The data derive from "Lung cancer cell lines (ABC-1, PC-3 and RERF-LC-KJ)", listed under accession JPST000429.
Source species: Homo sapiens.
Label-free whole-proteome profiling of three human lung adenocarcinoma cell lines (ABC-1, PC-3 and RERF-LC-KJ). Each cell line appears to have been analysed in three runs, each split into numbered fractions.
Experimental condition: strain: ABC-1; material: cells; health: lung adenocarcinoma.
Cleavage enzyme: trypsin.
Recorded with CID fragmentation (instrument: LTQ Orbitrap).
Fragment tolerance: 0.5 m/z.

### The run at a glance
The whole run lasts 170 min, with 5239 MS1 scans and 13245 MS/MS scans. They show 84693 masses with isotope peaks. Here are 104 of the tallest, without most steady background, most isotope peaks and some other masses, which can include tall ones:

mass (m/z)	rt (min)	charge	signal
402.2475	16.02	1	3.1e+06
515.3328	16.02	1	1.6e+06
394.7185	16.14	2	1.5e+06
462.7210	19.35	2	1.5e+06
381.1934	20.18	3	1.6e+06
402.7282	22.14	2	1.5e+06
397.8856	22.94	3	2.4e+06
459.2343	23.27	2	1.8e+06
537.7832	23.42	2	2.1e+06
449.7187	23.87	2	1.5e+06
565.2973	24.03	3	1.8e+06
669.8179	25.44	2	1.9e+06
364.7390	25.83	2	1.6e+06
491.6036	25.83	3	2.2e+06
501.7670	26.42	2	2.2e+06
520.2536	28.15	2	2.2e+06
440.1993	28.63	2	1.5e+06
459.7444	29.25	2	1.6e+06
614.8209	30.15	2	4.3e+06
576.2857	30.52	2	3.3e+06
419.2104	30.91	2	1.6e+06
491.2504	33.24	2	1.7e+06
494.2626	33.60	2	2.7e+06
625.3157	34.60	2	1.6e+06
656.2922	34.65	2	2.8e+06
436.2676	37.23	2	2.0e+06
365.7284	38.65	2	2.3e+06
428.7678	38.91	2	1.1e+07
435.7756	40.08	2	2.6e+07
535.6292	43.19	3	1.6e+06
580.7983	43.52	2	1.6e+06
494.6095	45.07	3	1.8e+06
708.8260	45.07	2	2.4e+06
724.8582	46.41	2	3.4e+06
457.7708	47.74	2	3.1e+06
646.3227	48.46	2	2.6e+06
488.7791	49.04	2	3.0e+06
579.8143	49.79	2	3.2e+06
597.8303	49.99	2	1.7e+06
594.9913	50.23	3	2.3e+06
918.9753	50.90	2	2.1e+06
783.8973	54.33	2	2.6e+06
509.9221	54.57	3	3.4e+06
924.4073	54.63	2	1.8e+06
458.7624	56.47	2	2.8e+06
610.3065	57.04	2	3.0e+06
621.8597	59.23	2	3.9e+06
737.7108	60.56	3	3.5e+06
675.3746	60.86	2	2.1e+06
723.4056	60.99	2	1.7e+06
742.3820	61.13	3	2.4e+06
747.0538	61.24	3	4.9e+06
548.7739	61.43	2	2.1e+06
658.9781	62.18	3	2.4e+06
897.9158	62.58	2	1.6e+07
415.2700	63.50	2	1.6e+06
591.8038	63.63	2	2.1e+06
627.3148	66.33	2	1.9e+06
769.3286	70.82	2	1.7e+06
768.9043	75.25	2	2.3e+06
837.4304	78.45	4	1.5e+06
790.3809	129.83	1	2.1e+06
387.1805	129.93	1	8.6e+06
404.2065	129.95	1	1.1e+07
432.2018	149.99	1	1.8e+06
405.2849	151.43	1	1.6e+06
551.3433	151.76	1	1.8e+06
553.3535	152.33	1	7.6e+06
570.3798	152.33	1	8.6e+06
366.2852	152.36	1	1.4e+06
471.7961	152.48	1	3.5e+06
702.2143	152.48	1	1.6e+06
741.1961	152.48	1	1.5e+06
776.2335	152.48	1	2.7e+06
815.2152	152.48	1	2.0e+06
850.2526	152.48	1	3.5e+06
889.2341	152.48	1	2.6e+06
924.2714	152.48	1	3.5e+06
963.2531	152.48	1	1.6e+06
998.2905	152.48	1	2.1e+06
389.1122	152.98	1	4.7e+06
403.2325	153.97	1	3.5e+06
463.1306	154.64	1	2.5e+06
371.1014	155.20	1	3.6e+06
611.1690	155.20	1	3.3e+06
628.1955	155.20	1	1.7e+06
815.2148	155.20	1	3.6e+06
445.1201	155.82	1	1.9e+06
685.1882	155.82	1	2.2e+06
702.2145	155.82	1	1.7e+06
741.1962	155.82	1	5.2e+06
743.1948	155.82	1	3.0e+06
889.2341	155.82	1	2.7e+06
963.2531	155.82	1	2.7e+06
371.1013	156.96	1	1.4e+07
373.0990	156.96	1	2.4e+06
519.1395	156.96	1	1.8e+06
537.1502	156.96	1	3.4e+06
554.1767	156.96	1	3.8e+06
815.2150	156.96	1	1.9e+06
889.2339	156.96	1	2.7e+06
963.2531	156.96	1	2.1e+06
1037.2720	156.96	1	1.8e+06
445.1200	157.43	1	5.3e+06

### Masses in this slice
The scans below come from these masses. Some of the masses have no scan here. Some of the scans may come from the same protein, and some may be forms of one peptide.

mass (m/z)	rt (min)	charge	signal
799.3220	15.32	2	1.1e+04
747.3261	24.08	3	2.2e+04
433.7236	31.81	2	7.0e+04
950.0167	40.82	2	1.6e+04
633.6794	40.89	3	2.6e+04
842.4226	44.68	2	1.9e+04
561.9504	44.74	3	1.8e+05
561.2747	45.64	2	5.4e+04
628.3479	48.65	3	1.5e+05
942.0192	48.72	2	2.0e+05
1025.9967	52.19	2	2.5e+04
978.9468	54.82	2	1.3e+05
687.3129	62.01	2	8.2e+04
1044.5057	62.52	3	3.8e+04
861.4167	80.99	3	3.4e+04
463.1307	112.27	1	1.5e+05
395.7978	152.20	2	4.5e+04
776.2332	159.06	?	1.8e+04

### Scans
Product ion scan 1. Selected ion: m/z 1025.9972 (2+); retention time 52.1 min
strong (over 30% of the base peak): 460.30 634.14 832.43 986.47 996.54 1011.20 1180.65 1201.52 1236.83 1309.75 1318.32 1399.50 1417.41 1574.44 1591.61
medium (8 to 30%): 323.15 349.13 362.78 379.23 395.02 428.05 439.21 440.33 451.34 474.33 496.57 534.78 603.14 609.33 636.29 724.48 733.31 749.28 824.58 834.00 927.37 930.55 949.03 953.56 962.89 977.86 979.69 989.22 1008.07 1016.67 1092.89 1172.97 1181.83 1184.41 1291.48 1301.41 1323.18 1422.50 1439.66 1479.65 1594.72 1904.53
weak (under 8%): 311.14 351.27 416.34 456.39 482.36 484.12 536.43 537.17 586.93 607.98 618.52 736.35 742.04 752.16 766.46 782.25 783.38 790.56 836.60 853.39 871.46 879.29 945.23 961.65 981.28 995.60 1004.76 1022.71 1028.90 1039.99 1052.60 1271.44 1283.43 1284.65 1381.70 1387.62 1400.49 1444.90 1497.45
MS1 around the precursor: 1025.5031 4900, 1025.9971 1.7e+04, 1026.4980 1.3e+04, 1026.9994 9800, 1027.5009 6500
Peaks accounted for:
m/z 460.30: y4
m/z 634.14: y5 +C[+71.0371]
m/z 733.31: y6 +V
m/z 832.43: y7 +V
m/z 995.60: y8 +Y
m/z 1052.60: y9 +G
m/z 1180.65: y10 +Q
m/z 1309.75: y11 +E
m/z 1422.50: y12 +L
m/z 1479.65: y13 +G
m/z 1594.72: y14 +D
m/z 871.46: b9
m/z 1318.32: b13
m/z 1417.41: b14 +V
m/z 1591.61: b15 +C[+71.0371]
m/z 1291.48: y11-H2O
m/z 439.21: b5-H2O
m/z 440.33: b5-NH3
m/z 724.48: b8-H2O
m/z 853.39: b9-H2O
m/z 1201.52: b12-H2O
m/z 1301.41: b13-NH3
m/z 1399.50: b14-H2O
m/z 1181.83: y10 isotope
Candidate: ANATVDGLEQGYVVC[+71.0371]PSEK
Confidence in the match: strong
Competing matches: none
From: ATP-dependent RNA helicase DDX18 (DDX18, Q9NVP1)

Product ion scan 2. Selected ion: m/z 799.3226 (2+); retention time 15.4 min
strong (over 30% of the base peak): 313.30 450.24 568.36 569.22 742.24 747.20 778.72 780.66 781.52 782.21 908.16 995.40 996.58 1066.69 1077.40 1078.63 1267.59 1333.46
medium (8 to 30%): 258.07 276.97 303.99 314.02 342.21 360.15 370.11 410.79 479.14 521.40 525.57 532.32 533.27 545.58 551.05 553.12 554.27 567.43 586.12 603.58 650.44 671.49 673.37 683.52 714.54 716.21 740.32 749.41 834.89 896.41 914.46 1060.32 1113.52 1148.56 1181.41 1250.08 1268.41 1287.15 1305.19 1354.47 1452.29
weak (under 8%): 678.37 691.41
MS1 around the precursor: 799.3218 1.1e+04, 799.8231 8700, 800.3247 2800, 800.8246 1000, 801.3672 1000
Peaks accounted for:
m/z 450.24: y3 +C[+71.0371]EK
m/z 521.40: y4 +A
m/z 650.44: y5 +E
m/z 995.40: y8 +SEE
m/z 1267.59: y11 +SNA
m/z 1354.47: y12 +S
m/z 742.24: y13 2+ +E
m/z 532.32: b5
m/z 1077.40: b10
m/z 1148.56: b11 +A
m/z 673.37: b7-NH3
m/z 1060.32: b10-NH3
m/z 996.58: y8 isotope
m/z 1268.41: y11 isotope
Candidate: NESSNASEEEAC[+71.0371]EK
Confidence in the match: strong
Competing matches: none
From: Ran-binding protein 3 (RANBP3, Q9H6Z4)

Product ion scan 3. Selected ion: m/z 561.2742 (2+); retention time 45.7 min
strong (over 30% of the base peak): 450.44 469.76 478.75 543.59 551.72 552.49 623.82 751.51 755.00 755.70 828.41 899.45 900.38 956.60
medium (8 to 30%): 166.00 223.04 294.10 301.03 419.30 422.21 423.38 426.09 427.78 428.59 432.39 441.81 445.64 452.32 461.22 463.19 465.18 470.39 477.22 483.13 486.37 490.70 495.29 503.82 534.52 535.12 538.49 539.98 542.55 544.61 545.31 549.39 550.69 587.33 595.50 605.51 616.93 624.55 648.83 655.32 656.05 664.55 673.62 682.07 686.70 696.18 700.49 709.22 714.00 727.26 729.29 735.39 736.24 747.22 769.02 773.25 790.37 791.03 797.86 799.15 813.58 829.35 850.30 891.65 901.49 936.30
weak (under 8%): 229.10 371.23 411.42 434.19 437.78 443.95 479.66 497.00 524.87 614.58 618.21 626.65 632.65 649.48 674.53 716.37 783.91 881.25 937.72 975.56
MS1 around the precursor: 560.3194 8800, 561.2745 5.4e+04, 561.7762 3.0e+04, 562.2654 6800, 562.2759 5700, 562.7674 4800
Peaks accounted for:
m/z 166.00: y1 +F
m/z 223.04: y2 +G
m/z 294.10: y3 +A
m/z 422.21: y4 +Q
m/z 535.12: y5 +L
m/z 773.25: y7 +HT
m/z 936.30: y8 +Y
m/z 486.37: b4
m/z 587.33: b5 +T
m/z 700.49: b6 +L
m/z 828.41: b7 +Q
m/z 899.45: b8 +A
m/z 450.44: b8 2+
m/z 956.60: b9 +G
m/z 478.75: b9 2+
m/z 618.21: y6-H2O
m/z 552.49: precursor-H2O 2+
m/z 829.35: b7 isotope
m/z 900.38: b8 isotope
Candidate: GQYHTLQAGF
Confidence in the match: very strong
Competing matches: none
From: Plakophilin-3 (PKP3, Q9Y446)

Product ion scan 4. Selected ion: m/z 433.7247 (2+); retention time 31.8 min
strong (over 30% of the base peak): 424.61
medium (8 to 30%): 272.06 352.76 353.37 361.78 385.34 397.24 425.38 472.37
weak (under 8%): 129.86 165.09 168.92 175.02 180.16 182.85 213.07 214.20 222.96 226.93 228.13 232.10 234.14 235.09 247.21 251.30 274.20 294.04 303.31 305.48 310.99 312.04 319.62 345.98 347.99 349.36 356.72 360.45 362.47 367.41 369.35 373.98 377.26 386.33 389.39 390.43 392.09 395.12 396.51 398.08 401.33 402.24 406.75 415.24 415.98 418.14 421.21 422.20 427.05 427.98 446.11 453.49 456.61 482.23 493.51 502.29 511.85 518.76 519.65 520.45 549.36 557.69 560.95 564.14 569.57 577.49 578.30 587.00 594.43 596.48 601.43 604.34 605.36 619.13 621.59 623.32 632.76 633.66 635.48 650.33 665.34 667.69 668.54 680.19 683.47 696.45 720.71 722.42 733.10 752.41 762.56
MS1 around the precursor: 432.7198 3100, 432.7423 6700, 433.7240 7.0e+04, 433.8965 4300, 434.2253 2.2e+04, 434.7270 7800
Peaks accounted for:
m/z 272.06: y2 +PR
m/z 385.34: y3 +L
m/z 472.37: y4 +S
m/z 635.48: y5 +Y
m/z 722.42: y6 +S
m/z 361.78: y6 2+
m/z 390.43: y7 2+ +G
m/z 395.12: b4
m/z 482.23: b5 +S
m/z 352.76: y6-H2O 2+
m/z 377.26: b4-H2O
m/z 424.61: precursor-H2O 2+
m/z 386.33: y3 isotope
Candidate: SGSYSLPR
Confidence in the match: very strong
Competing matches: none
From: Specifically androgen-regulated gene protein (SARG, Q9BW04)

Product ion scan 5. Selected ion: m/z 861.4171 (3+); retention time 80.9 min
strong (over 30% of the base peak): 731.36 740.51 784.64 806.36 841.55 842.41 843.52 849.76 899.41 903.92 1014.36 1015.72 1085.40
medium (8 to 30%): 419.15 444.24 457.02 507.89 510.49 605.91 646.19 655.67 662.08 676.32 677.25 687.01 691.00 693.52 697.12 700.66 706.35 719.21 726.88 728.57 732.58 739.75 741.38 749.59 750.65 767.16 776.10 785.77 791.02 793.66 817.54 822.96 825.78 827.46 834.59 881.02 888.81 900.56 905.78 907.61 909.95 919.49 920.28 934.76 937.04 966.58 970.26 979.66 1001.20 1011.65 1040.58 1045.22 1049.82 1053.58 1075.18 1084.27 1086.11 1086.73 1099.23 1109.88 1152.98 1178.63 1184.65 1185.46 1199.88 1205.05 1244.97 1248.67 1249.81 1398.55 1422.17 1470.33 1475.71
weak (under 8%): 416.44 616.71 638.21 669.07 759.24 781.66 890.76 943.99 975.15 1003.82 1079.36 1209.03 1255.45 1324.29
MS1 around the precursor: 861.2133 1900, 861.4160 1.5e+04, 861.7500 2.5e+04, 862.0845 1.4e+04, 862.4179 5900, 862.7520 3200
Peaks accounted for:
m/z 899.41: y8
m/z 1014.36: y9 +D
m/z 507.89: y9 2+
m/z 1085.40: y10 +A
m/z 1184.65: y11 +V
m/z 687.01: y13 2+ +ST
m/z 1079.36: b10
m/z 605.91: b11 2+ +M
m/z 1398.55: b13 +ST
m/z 784.64: b15 2+ +VA
m/z 842.41: b16 2+ +D
m/z 890.76: b17 2+ +P
m/z 1040.58: b20 2+ +SVI
m/z 1209.03: b23 2+ +SHL
m/z 806.36: b23 3+
m/z 740.51: b14-H2O 2+
m/z 900.56: y8 isotope
m/z 1185.46: y11 isotope
Candidate: IAQNDHDLGDMSTVADPSVISHLF
Confidence in the match: very strong
Competing matches: none
From: Acetyl-coenzyme A synthetase, cytoplasmic (ACSS2, Q9NR19)

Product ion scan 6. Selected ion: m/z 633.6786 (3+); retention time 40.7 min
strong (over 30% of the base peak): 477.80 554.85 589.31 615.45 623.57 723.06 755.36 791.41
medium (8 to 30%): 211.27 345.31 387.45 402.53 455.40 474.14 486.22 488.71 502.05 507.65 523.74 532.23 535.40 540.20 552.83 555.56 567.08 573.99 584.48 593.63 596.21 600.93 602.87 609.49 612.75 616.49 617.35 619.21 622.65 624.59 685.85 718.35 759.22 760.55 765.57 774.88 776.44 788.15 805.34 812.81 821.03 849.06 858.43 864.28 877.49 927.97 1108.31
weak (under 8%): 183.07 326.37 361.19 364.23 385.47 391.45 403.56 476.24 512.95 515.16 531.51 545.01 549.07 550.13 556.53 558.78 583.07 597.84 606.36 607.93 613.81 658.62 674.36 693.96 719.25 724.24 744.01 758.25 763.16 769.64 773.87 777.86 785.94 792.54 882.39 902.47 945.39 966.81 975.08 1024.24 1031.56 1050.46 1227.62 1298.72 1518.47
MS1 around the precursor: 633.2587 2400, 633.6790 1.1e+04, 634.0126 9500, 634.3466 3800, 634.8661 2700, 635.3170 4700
Peaks accounted for:
m/z 477.80: y9 2+
m/z 554.85: y11 2+ +PG
m/z 674.36: y14 2+ +APA
m/z 723.06: y15 2+ +P
m/z 858.43: y18 2+ +AQA
m/z 455.40: b5
m/z 623.57: b7 +PA
m/z 791.41: b9 +PA
m/z 945.39: b11 +PG
m/z 1298.72: b15
m/z 755.36: b17 2+ +PL
m/z 486.22: y4-H2O
m/z 606.36: b7-NH3
m/z 512.95: b12-H2O 2+
m/z 624.59: b7 isotope
m/z 792.54: b9 isotope
Candidate: ALAQAPAPAPGPAQGPLPM[Oxidation]K
Confidence in the match: very strong
Competing matches: none
From: Specifically androgen-regulated gene protein (SARG, Q9BW04)

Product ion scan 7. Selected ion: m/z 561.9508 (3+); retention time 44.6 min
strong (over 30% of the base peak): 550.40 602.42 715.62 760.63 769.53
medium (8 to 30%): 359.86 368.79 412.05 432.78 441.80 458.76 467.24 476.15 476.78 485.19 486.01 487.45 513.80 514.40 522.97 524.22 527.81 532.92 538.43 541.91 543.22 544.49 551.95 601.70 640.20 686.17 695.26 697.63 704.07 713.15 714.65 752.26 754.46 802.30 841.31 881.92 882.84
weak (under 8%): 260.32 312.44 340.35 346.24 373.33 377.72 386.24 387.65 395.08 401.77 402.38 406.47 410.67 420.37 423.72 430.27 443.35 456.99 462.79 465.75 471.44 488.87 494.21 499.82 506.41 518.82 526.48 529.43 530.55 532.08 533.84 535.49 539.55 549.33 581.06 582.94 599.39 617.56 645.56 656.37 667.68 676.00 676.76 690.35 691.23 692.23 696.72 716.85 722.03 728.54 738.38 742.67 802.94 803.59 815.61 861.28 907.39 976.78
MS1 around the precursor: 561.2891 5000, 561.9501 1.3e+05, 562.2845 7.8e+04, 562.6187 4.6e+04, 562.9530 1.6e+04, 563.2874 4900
Peaks accounted for:
m/z 260.32: y2 +IK
m/z 373.33: y3 +L
m/z 487.45: y4 +N
m/z 602.42: y5 +D
m/z 715.62: y6 +L
m/z 802.30: y7 +S
m/z 522.97: y10 2+ +GGQ
m/z 543.22: y15 3+
m/z 640.20: b6
m/z 754.46: b8 +GG
m/z 441.80: b9 2+ +Q
m/z 541.91: b11 2+ +SL
m/z 713.15: b14 2+ +DNL
m/z 769.53: b15 2+ +I
m/z 368.79: b8-H2O 2+
m/z 432.78: b9-H2O 2+
m/z 532.92: b11-H2O 2+
m/z 704.07: b14-H2O 2+
m/z 760.63: b15-H2O 2+
Candidate: GHENTTGGQSLDNLIK
Confidence in the match: very strong
Competing matches: none
From: a variant or close relative of Sciellin (SCEL, O95171)

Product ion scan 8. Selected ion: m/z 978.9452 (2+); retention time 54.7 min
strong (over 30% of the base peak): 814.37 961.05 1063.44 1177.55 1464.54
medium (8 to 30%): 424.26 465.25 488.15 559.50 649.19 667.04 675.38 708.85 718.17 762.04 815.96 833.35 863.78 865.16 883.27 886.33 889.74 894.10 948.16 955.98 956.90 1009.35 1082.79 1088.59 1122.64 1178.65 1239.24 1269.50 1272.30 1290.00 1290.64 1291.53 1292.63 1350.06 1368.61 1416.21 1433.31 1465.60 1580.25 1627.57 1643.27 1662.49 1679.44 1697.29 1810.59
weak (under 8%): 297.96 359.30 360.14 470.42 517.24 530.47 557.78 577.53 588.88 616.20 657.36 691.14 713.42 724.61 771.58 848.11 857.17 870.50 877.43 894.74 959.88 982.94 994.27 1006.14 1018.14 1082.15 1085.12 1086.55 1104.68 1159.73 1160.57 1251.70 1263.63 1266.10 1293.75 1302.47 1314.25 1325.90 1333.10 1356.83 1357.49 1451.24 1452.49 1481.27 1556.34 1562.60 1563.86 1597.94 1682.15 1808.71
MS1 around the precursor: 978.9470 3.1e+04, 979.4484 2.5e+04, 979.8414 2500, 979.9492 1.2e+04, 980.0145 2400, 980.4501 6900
Peaks accounted for:
m/z 359.30: y3 +VLK
m/z 488.15: y4 +E
m/z 718.17: y6 +ET
m/z 833.35: y7 +D
m/z 948.16: y8 +D
m/z 1063.44: y9 +D
m/z 1177.55: y10 +N
m/z 1290.64: y11 +L
m/z 1464.54: y12 +C[+71.0371]
m/z 1627.57: y13 +Y
m/z 814.37: y13 2+
m/z 863.78: y14 2+ +V
m/z 667.04: b5
m/z 894.10: b7 +LN
m/z 1009.35: b8 +D
m/z 1239.24: b10 +DD
m/z 1368.61: b11 +E
m/z 1810.59: b15
m/z 649.19: b5-H2O
m/z 877.43: b7-NH3
m/z 1452.49: b12-NH3
m/z 1679.44: b14-H2O
m/z 465.25: a4
m/z 1178.65: y10 isotope
m/z 1291.53: y11 isotope
m/z 1465.60: y12 isotope
Candidate: ETVYC[+71.0371]LNDDDETEVLK
Confidence in the match: strong
Competing matches: none
From: X-ray repair cross-complementing protein 5 (XRCC5, P13010)

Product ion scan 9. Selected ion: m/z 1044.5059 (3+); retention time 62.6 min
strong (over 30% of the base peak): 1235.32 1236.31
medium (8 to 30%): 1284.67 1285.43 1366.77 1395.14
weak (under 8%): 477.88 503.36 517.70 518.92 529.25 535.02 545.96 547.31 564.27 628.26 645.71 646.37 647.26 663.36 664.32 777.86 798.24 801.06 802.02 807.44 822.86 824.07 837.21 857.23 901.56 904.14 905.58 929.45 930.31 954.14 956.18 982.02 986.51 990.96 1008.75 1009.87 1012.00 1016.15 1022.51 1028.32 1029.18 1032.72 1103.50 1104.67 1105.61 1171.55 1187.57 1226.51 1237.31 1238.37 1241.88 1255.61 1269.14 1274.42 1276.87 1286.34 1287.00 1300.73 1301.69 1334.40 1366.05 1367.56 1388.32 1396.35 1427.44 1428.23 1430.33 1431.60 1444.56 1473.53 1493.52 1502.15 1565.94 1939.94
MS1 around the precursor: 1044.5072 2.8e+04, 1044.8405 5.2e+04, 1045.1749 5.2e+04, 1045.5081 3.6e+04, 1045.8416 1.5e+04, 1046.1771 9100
Peaks accounted for:
m/z 807.44: y7
m/z 1103.50: y11
m/z 1235.32: y23 2+
m/z 824.07: y23 3+
m/z 1284.67: y24 2+ +V
m/z 1366.05: y25 2+ +Y
m/z 1395.14: y26 2+ +G
m/z 930.31: y26 3+
m/z 1430.33: y27 2+ +A
m/z 954.14: y27 3+
m/z 564.27: b6
m/z 663.36: b7 +V
m/z 1274.42: b12
m/z 1493.52: b29 2+
m/z 646.37: b7-NH3
m/z 1105.61: b22-H2O 2+
m/z 647.26: b7-NH3 isotope
m/z 664.32: b7 isotope
m/z 1104.67: y11 isotope
Candidate: SGQAGYVPC[+71.0371]NILGEARPEDAGAPFEQAGQK
Confidence in the match: strong
Competing matches: none
From: Epidermal growth factor receptor kinase substrate 8-like protein 2 (EPS8L2, Q9H6S3)

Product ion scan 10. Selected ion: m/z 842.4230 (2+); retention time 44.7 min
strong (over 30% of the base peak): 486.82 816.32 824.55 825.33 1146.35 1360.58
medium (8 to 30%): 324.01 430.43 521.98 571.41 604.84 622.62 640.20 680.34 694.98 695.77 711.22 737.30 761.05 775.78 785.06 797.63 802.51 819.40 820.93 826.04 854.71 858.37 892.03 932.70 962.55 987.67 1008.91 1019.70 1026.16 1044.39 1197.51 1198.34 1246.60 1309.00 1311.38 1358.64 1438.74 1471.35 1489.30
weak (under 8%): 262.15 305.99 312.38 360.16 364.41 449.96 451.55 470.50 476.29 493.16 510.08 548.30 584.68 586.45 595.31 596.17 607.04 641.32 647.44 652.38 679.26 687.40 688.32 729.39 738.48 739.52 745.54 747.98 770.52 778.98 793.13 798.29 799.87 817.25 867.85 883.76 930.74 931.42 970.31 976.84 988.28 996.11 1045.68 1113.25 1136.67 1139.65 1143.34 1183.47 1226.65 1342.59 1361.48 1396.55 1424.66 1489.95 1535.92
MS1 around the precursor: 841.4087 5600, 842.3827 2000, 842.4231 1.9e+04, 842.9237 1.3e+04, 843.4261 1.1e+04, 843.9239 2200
Peaks accounted for:
m/z 802.51: y7
m/z 987.67: y9 +GQ
m/z 1044.39: y10 +G
m/z 1246.60: y12 +TT
m/z 1360.58: y13 +N
m/z 324.01: b3 +GHE
m/z 640.20: b6 +NTT
m/z 1197.51: b12
m/z 1311.38: b13 +N
m/z 1424.66: b14 +L
m/z 1342.59: y13-H2O
m/z 305.99: b3-H2O
m/z 521.98: b5-NH3
m/z 679.26: b7-H2O
m/z 680.34: b7-NH3
m/z 737.30: b8-NH3
m/z 1396.55: a14
m/z 738.48: b8-NH3 isotope
m/z 1361.48: y13 isotope
Candidate: GHENTTGGQSLDNLIK
Confidence in the match: very strong
Competing matches: none
From: a variant or close relative of Sciellin (SCEL, O95171)

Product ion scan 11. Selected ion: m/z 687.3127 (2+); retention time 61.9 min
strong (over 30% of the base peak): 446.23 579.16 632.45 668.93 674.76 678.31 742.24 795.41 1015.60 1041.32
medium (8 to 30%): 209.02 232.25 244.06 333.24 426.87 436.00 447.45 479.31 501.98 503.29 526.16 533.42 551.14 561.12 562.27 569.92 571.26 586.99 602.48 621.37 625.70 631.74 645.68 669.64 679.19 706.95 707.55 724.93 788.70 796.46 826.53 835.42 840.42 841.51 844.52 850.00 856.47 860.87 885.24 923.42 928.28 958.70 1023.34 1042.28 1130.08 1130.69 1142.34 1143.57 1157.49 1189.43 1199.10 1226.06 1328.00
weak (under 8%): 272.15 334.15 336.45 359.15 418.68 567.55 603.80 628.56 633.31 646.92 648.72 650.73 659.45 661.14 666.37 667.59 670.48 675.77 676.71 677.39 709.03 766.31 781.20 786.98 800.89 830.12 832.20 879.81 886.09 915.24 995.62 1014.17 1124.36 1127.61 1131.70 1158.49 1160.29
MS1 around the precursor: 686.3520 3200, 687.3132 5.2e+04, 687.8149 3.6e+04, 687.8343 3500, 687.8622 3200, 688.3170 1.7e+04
Peaks accounted for:
m/z 232.25: y2 +GR
m/z 333.24: y3 +T
m/z 446.23: y4 +I
m/z 632.45: y5 +W
m/z 795.41: y6 +Y
m/z 1015.60: y8 +GY
m/z 1130.69: y9 +D
m/z 244.06: b2 +DQ
m/z 359.15: b3 +D
m/z 579.16: b5 +GY
m/z 742.24: b6 +Y
m/z 928.28: b7 +W
m/z 1041.32: b8 +I
m/z 1142.34: b9 +T
m/z 561.12: b5-H2O
m/z 1023.34: b8-H2O
m/z 1124.36: b9-H2O
m/z 678.31: precursor-H2O 2+
m/z 633.31: y5 isotope
m/z 796.46: y6 isotope
m/z 1042.28: b8 isotope
m/z 1131.70: y9 isotope
Candidate: DQDGYYWITGR
Confidence in the match: very strong
Competing matches: none
From: Acetyl-coenzyme A synthetase, cytoplasmic (ACSS2, Q9NR19)

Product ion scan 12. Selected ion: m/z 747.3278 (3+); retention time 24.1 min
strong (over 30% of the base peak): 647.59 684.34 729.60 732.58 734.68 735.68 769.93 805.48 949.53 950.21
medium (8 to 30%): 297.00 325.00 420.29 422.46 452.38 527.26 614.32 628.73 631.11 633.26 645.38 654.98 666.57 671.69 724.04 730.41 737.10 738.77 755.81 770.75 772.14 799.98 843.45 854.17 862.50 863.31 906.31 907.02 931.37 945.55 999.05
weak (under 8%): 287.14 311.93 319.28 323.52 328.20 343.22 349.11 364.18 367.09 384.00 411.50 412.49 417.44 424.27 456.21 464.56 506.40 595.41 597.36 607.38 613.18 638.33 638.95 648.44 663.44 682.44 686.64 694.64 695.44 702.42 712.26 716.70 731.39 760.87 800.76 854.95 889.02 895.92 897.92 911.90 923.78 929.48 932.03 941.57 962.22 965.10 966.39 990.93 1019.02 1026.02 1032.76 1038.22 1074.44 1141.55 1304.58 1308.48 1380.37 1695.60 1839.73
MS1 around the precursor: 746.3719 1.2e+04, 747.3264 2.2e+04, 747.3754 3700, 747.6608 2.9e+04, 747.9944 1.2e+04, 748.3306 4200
Peaks accounted for:
m/z 319.28: y3 +DGK
m/z 645.38: y6 +PND
m/z 843.45: y8 +PT
m/z 422.46: y8 2+
m/z 647.59: y12 2+
m/z 734.68: y13 2+ +C[+71.0371]
m/z 769.93: y14 2+ +A
m/z 805.48: y15 2+ +A
m/z 862.50: y16 2+ +N
m/z 906.31: y17 2+ +S
m/z 949.53: y18 2+ +S
m/z 633.26: y18 3+
m/z 999.05: y19 2+ +V
m/z 666.57: y19 3+
m/z 343.22: b3 +ENV
m/z 631.11: b6 +SSN
m/z 702.42: b7 +A
m/z 1019.02: b19 2+
m/z 325.00: b3-H2O
m/z 613.18: b6-H2O
m/z 614.32: b6-NH3
m/z 684.34: b7-H2O
m/z 1141.55: b11-H2O
m/z 738.77: b14-H2O 2+
Candidate: ENVSSNAAC[+71.0371]PDHTPTPNDDGK
Confidence in the match: strong
Competing matches: none
From: Golgin subfamily A member 5 (GOLGA5, Q8TBA6)

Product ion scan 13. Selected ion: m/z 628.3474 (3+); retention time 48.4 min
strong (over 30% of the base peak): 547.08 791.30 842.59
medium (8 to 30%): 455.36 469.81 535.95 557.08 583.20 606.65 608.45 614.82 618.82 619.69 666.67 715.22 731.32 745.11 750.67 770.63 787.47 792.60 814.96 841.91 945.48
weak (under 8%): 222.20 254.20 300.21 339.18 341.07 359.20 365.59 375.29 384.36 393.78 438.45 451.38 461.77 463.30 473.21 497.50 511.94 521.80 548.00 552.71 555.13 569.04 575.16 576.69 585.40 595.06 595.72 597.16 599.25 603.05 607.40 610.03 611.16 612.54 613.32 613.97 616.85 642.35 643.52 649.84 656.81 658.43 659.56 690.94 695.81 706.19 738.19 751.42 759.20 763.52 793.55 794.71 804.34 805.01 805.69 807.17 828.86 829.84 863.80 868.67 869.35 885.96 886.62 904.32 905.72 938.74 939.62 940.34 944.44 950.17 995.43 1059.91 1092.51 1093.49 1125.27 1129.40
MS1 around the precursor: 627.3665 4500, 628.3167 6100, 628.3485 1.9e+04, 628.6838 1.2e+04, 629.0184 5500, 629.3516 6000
Compared with scan 6, the neutral mass is about 15.99 Da lighter. Shared peaks include that scan's b5, b9 and b11. Moved by the same mass, divided by the ion's charge: that scan's y9 2+ to 469.81, y11 2+ to 547.08, y14 2+ to 666.67, y15 2+ to 715.22.
Peaks accounted for:
m/z 375.29: y3 +PMK
m/z 585.40: y5 +PL
m/z 770.63: y7 +QG
m/z 938.74: y9 +PA
m/z 469.81: y9 2+
m/z 547.08: y11 2+ +PG
m/z 666.67: y14 2+ +APA
m/z 715.22: y15 2+ +P
m/z 750.67: y16 2+ +A
m/z 384.36: b4
m/z 455.36: b5 +A
m/z 791.30: b9
m/z 945.48: b11 +PG
Candidate: ALAQAPAPAPGPAQGPLPMK
Confidence in the match: very strong
Competing matches: none
From: Specifically androgen-regulated gene protein (SARG, Q9BW04)

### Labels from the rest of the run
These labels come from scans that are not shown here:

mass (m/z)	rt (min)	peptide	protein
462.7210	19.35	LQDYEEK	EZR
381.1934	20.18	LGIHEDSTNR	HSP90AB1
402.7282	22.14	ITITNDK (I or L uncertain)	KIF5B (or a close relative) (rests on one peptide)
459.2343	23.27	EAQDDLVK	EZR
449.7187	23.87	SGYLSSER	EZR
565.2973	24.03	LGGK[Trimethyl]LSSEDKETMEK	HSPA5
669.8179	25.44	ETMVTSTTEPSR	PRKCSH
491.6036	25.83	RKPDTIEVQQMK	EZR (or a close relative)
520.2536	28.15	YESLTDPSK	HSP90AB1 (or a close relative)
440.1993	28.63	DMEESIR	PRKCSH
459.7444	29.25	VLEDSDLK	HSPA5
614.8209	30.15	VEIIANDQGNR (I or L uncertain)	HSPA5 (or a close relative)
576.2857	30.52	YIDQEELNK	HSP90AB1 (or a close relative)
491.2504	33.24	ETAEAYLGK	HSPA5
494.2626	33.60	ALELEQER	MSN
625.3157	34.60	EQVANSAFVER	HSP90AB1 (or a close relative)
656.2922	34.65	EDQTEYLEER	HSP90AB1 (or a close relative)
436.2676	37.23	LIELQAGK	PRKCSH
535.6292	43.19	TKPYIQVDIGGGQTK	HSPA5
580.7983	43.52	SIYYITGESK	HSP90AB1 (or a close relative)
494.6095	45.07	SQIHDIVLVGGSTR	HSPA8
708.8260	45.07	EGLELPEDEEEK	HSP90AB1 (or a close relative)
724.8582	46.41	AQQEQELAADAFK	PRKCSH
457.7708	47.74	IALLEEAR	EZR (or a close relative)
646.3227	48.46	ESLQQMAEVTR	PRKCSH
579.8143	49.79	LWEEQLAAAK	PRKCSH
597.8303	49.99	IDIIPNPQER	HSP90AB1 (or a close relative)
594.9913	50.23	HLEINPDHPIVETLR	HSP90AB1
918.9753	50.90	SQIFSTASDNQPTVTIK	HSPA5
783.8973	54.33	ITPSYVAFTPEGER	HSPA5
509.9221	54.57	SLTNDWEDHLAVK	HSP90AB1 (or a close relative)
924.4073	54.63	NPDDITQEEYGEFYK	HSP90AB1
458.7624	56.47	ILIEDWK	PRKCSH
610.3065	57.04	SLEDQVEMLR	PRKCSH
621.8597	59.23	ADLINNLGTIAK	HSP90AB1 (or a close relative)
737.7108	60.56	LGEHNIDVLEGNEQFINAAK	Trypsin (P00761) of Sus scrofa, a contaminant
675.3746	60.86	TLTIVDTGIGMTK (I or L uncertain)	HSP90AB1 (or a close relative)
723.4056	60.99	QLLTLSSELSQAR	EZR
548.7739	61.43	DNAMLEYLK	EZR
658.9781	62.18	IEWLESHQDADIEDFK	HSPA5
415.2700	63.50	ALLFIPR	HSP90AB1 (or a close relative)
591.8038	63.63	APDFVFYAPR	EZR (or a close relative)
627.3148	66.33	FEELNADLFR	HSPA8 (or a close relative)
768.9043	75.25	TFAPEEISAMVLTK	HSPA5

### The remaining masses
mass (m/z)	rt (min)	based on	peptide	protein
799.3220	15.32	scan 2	NESSNASEEEAC[+71.0371]EK	RANBP3
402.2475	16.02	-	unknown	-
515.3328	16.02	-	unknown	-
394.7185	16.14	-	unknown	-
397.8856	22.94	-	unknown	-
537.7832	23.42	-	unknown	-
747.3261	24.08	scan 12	ENVSSNAAC[+71.0371]PDHTPTPNDDGK	GOLGA5
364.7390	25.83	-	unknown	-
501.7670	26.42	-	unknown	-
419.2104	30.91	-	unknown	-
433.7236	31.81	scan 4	SGSYSLPR	SARG
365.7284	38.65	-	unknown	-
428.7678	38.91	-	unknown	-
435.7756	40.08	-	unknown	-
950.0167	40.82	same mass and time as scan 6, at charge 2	ALAQAPAPAPGPAQGPLPM[Oxidation]K	SARG
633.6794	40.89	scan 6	ALAQAPAPAPGPAQGPLPM[Oxidation]K	SARG
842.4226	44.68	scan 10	GHENTTGGQSLDNLIK	a variant or close relative of SCEL
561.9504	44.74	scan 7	GHENTTGGQSLDNLIK	a variant or close relative of SCEL
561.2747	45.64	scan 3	GQYHTLQAGF	PKP3
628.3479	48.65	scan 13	ALAQAPAPAPGPAQGPLPMK	SARG
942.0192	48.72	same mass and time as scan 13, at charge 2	ALAQAPAPAPGPAQGPLPMK	SARG
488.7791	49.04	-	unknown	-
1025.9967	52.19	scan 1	ANATVDGLEQGYVVC[+71.0371]PSEK	DDX18
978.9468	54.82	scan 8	ETVYC[+71.0371]LNDDDETEVLK	XRCC5
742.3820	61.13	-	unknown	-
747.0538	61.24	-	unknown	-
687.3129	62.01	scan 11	DQDGYYWITGR	ACSS2
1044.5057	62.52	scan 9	SGQAGYVPC[+71.0371]NILGEARPEDAGAPFEQAGQK	EPS8L2
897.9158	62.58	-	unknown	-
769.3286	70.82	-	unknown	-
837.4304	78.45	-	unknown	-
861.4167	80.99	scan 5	IAQNDHDLGDMSTVADPSVISHLF	ACSS2
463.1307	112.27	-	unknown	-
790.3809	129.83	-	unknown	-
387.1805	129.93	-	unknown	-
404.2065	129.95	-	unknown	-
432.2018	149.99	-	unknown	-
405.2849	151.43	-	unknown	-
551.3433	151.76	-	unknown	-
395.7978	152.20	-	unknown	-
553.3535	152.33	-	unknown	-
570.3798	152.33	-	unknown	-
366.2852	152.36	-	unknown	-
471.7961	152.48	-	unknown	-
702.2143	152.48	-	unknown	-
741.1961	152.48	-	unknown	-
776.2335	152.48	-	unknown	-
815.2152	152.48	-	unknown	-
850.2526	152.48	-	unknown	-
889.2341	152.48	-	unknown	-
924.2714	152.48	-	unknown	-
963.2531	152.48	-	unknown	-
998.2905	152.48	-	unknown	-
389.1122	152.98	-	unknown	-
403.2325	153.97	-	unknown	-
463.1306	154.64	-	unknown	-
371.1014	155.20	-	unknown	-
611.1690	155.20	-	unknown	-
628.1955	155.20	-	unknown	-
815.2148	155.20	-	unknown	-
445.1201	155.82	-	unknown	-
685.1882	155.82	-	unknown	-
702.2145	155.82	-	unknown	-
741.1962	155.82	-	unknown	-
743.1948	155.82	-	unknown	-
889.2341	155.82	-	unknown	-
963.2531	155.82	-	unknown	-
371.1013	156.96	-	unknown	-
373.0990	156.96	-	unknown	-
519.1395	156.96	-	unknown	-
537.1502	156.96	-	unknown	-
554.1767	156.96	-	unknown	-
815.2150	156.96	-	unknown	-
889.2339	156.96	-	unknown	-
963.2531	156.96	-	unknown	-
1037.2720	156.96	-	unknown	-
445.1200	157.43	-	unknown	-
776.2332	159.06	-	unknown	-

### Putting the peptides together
- Scans 4, 6 and 13: 2 peptides of Specifically androgen-regulated gene protein (SARG, Q9BW04). These scans cover residues 129-136 and 409-428 of its 601 residues.
- Scans 5 and 11: 2 peptides of Acetyl-coenzyme A synthetase, cytoplasmic (ACSS2, Q9NR19). These scans cover residues 557-567 and 670-693 of its 701 residues.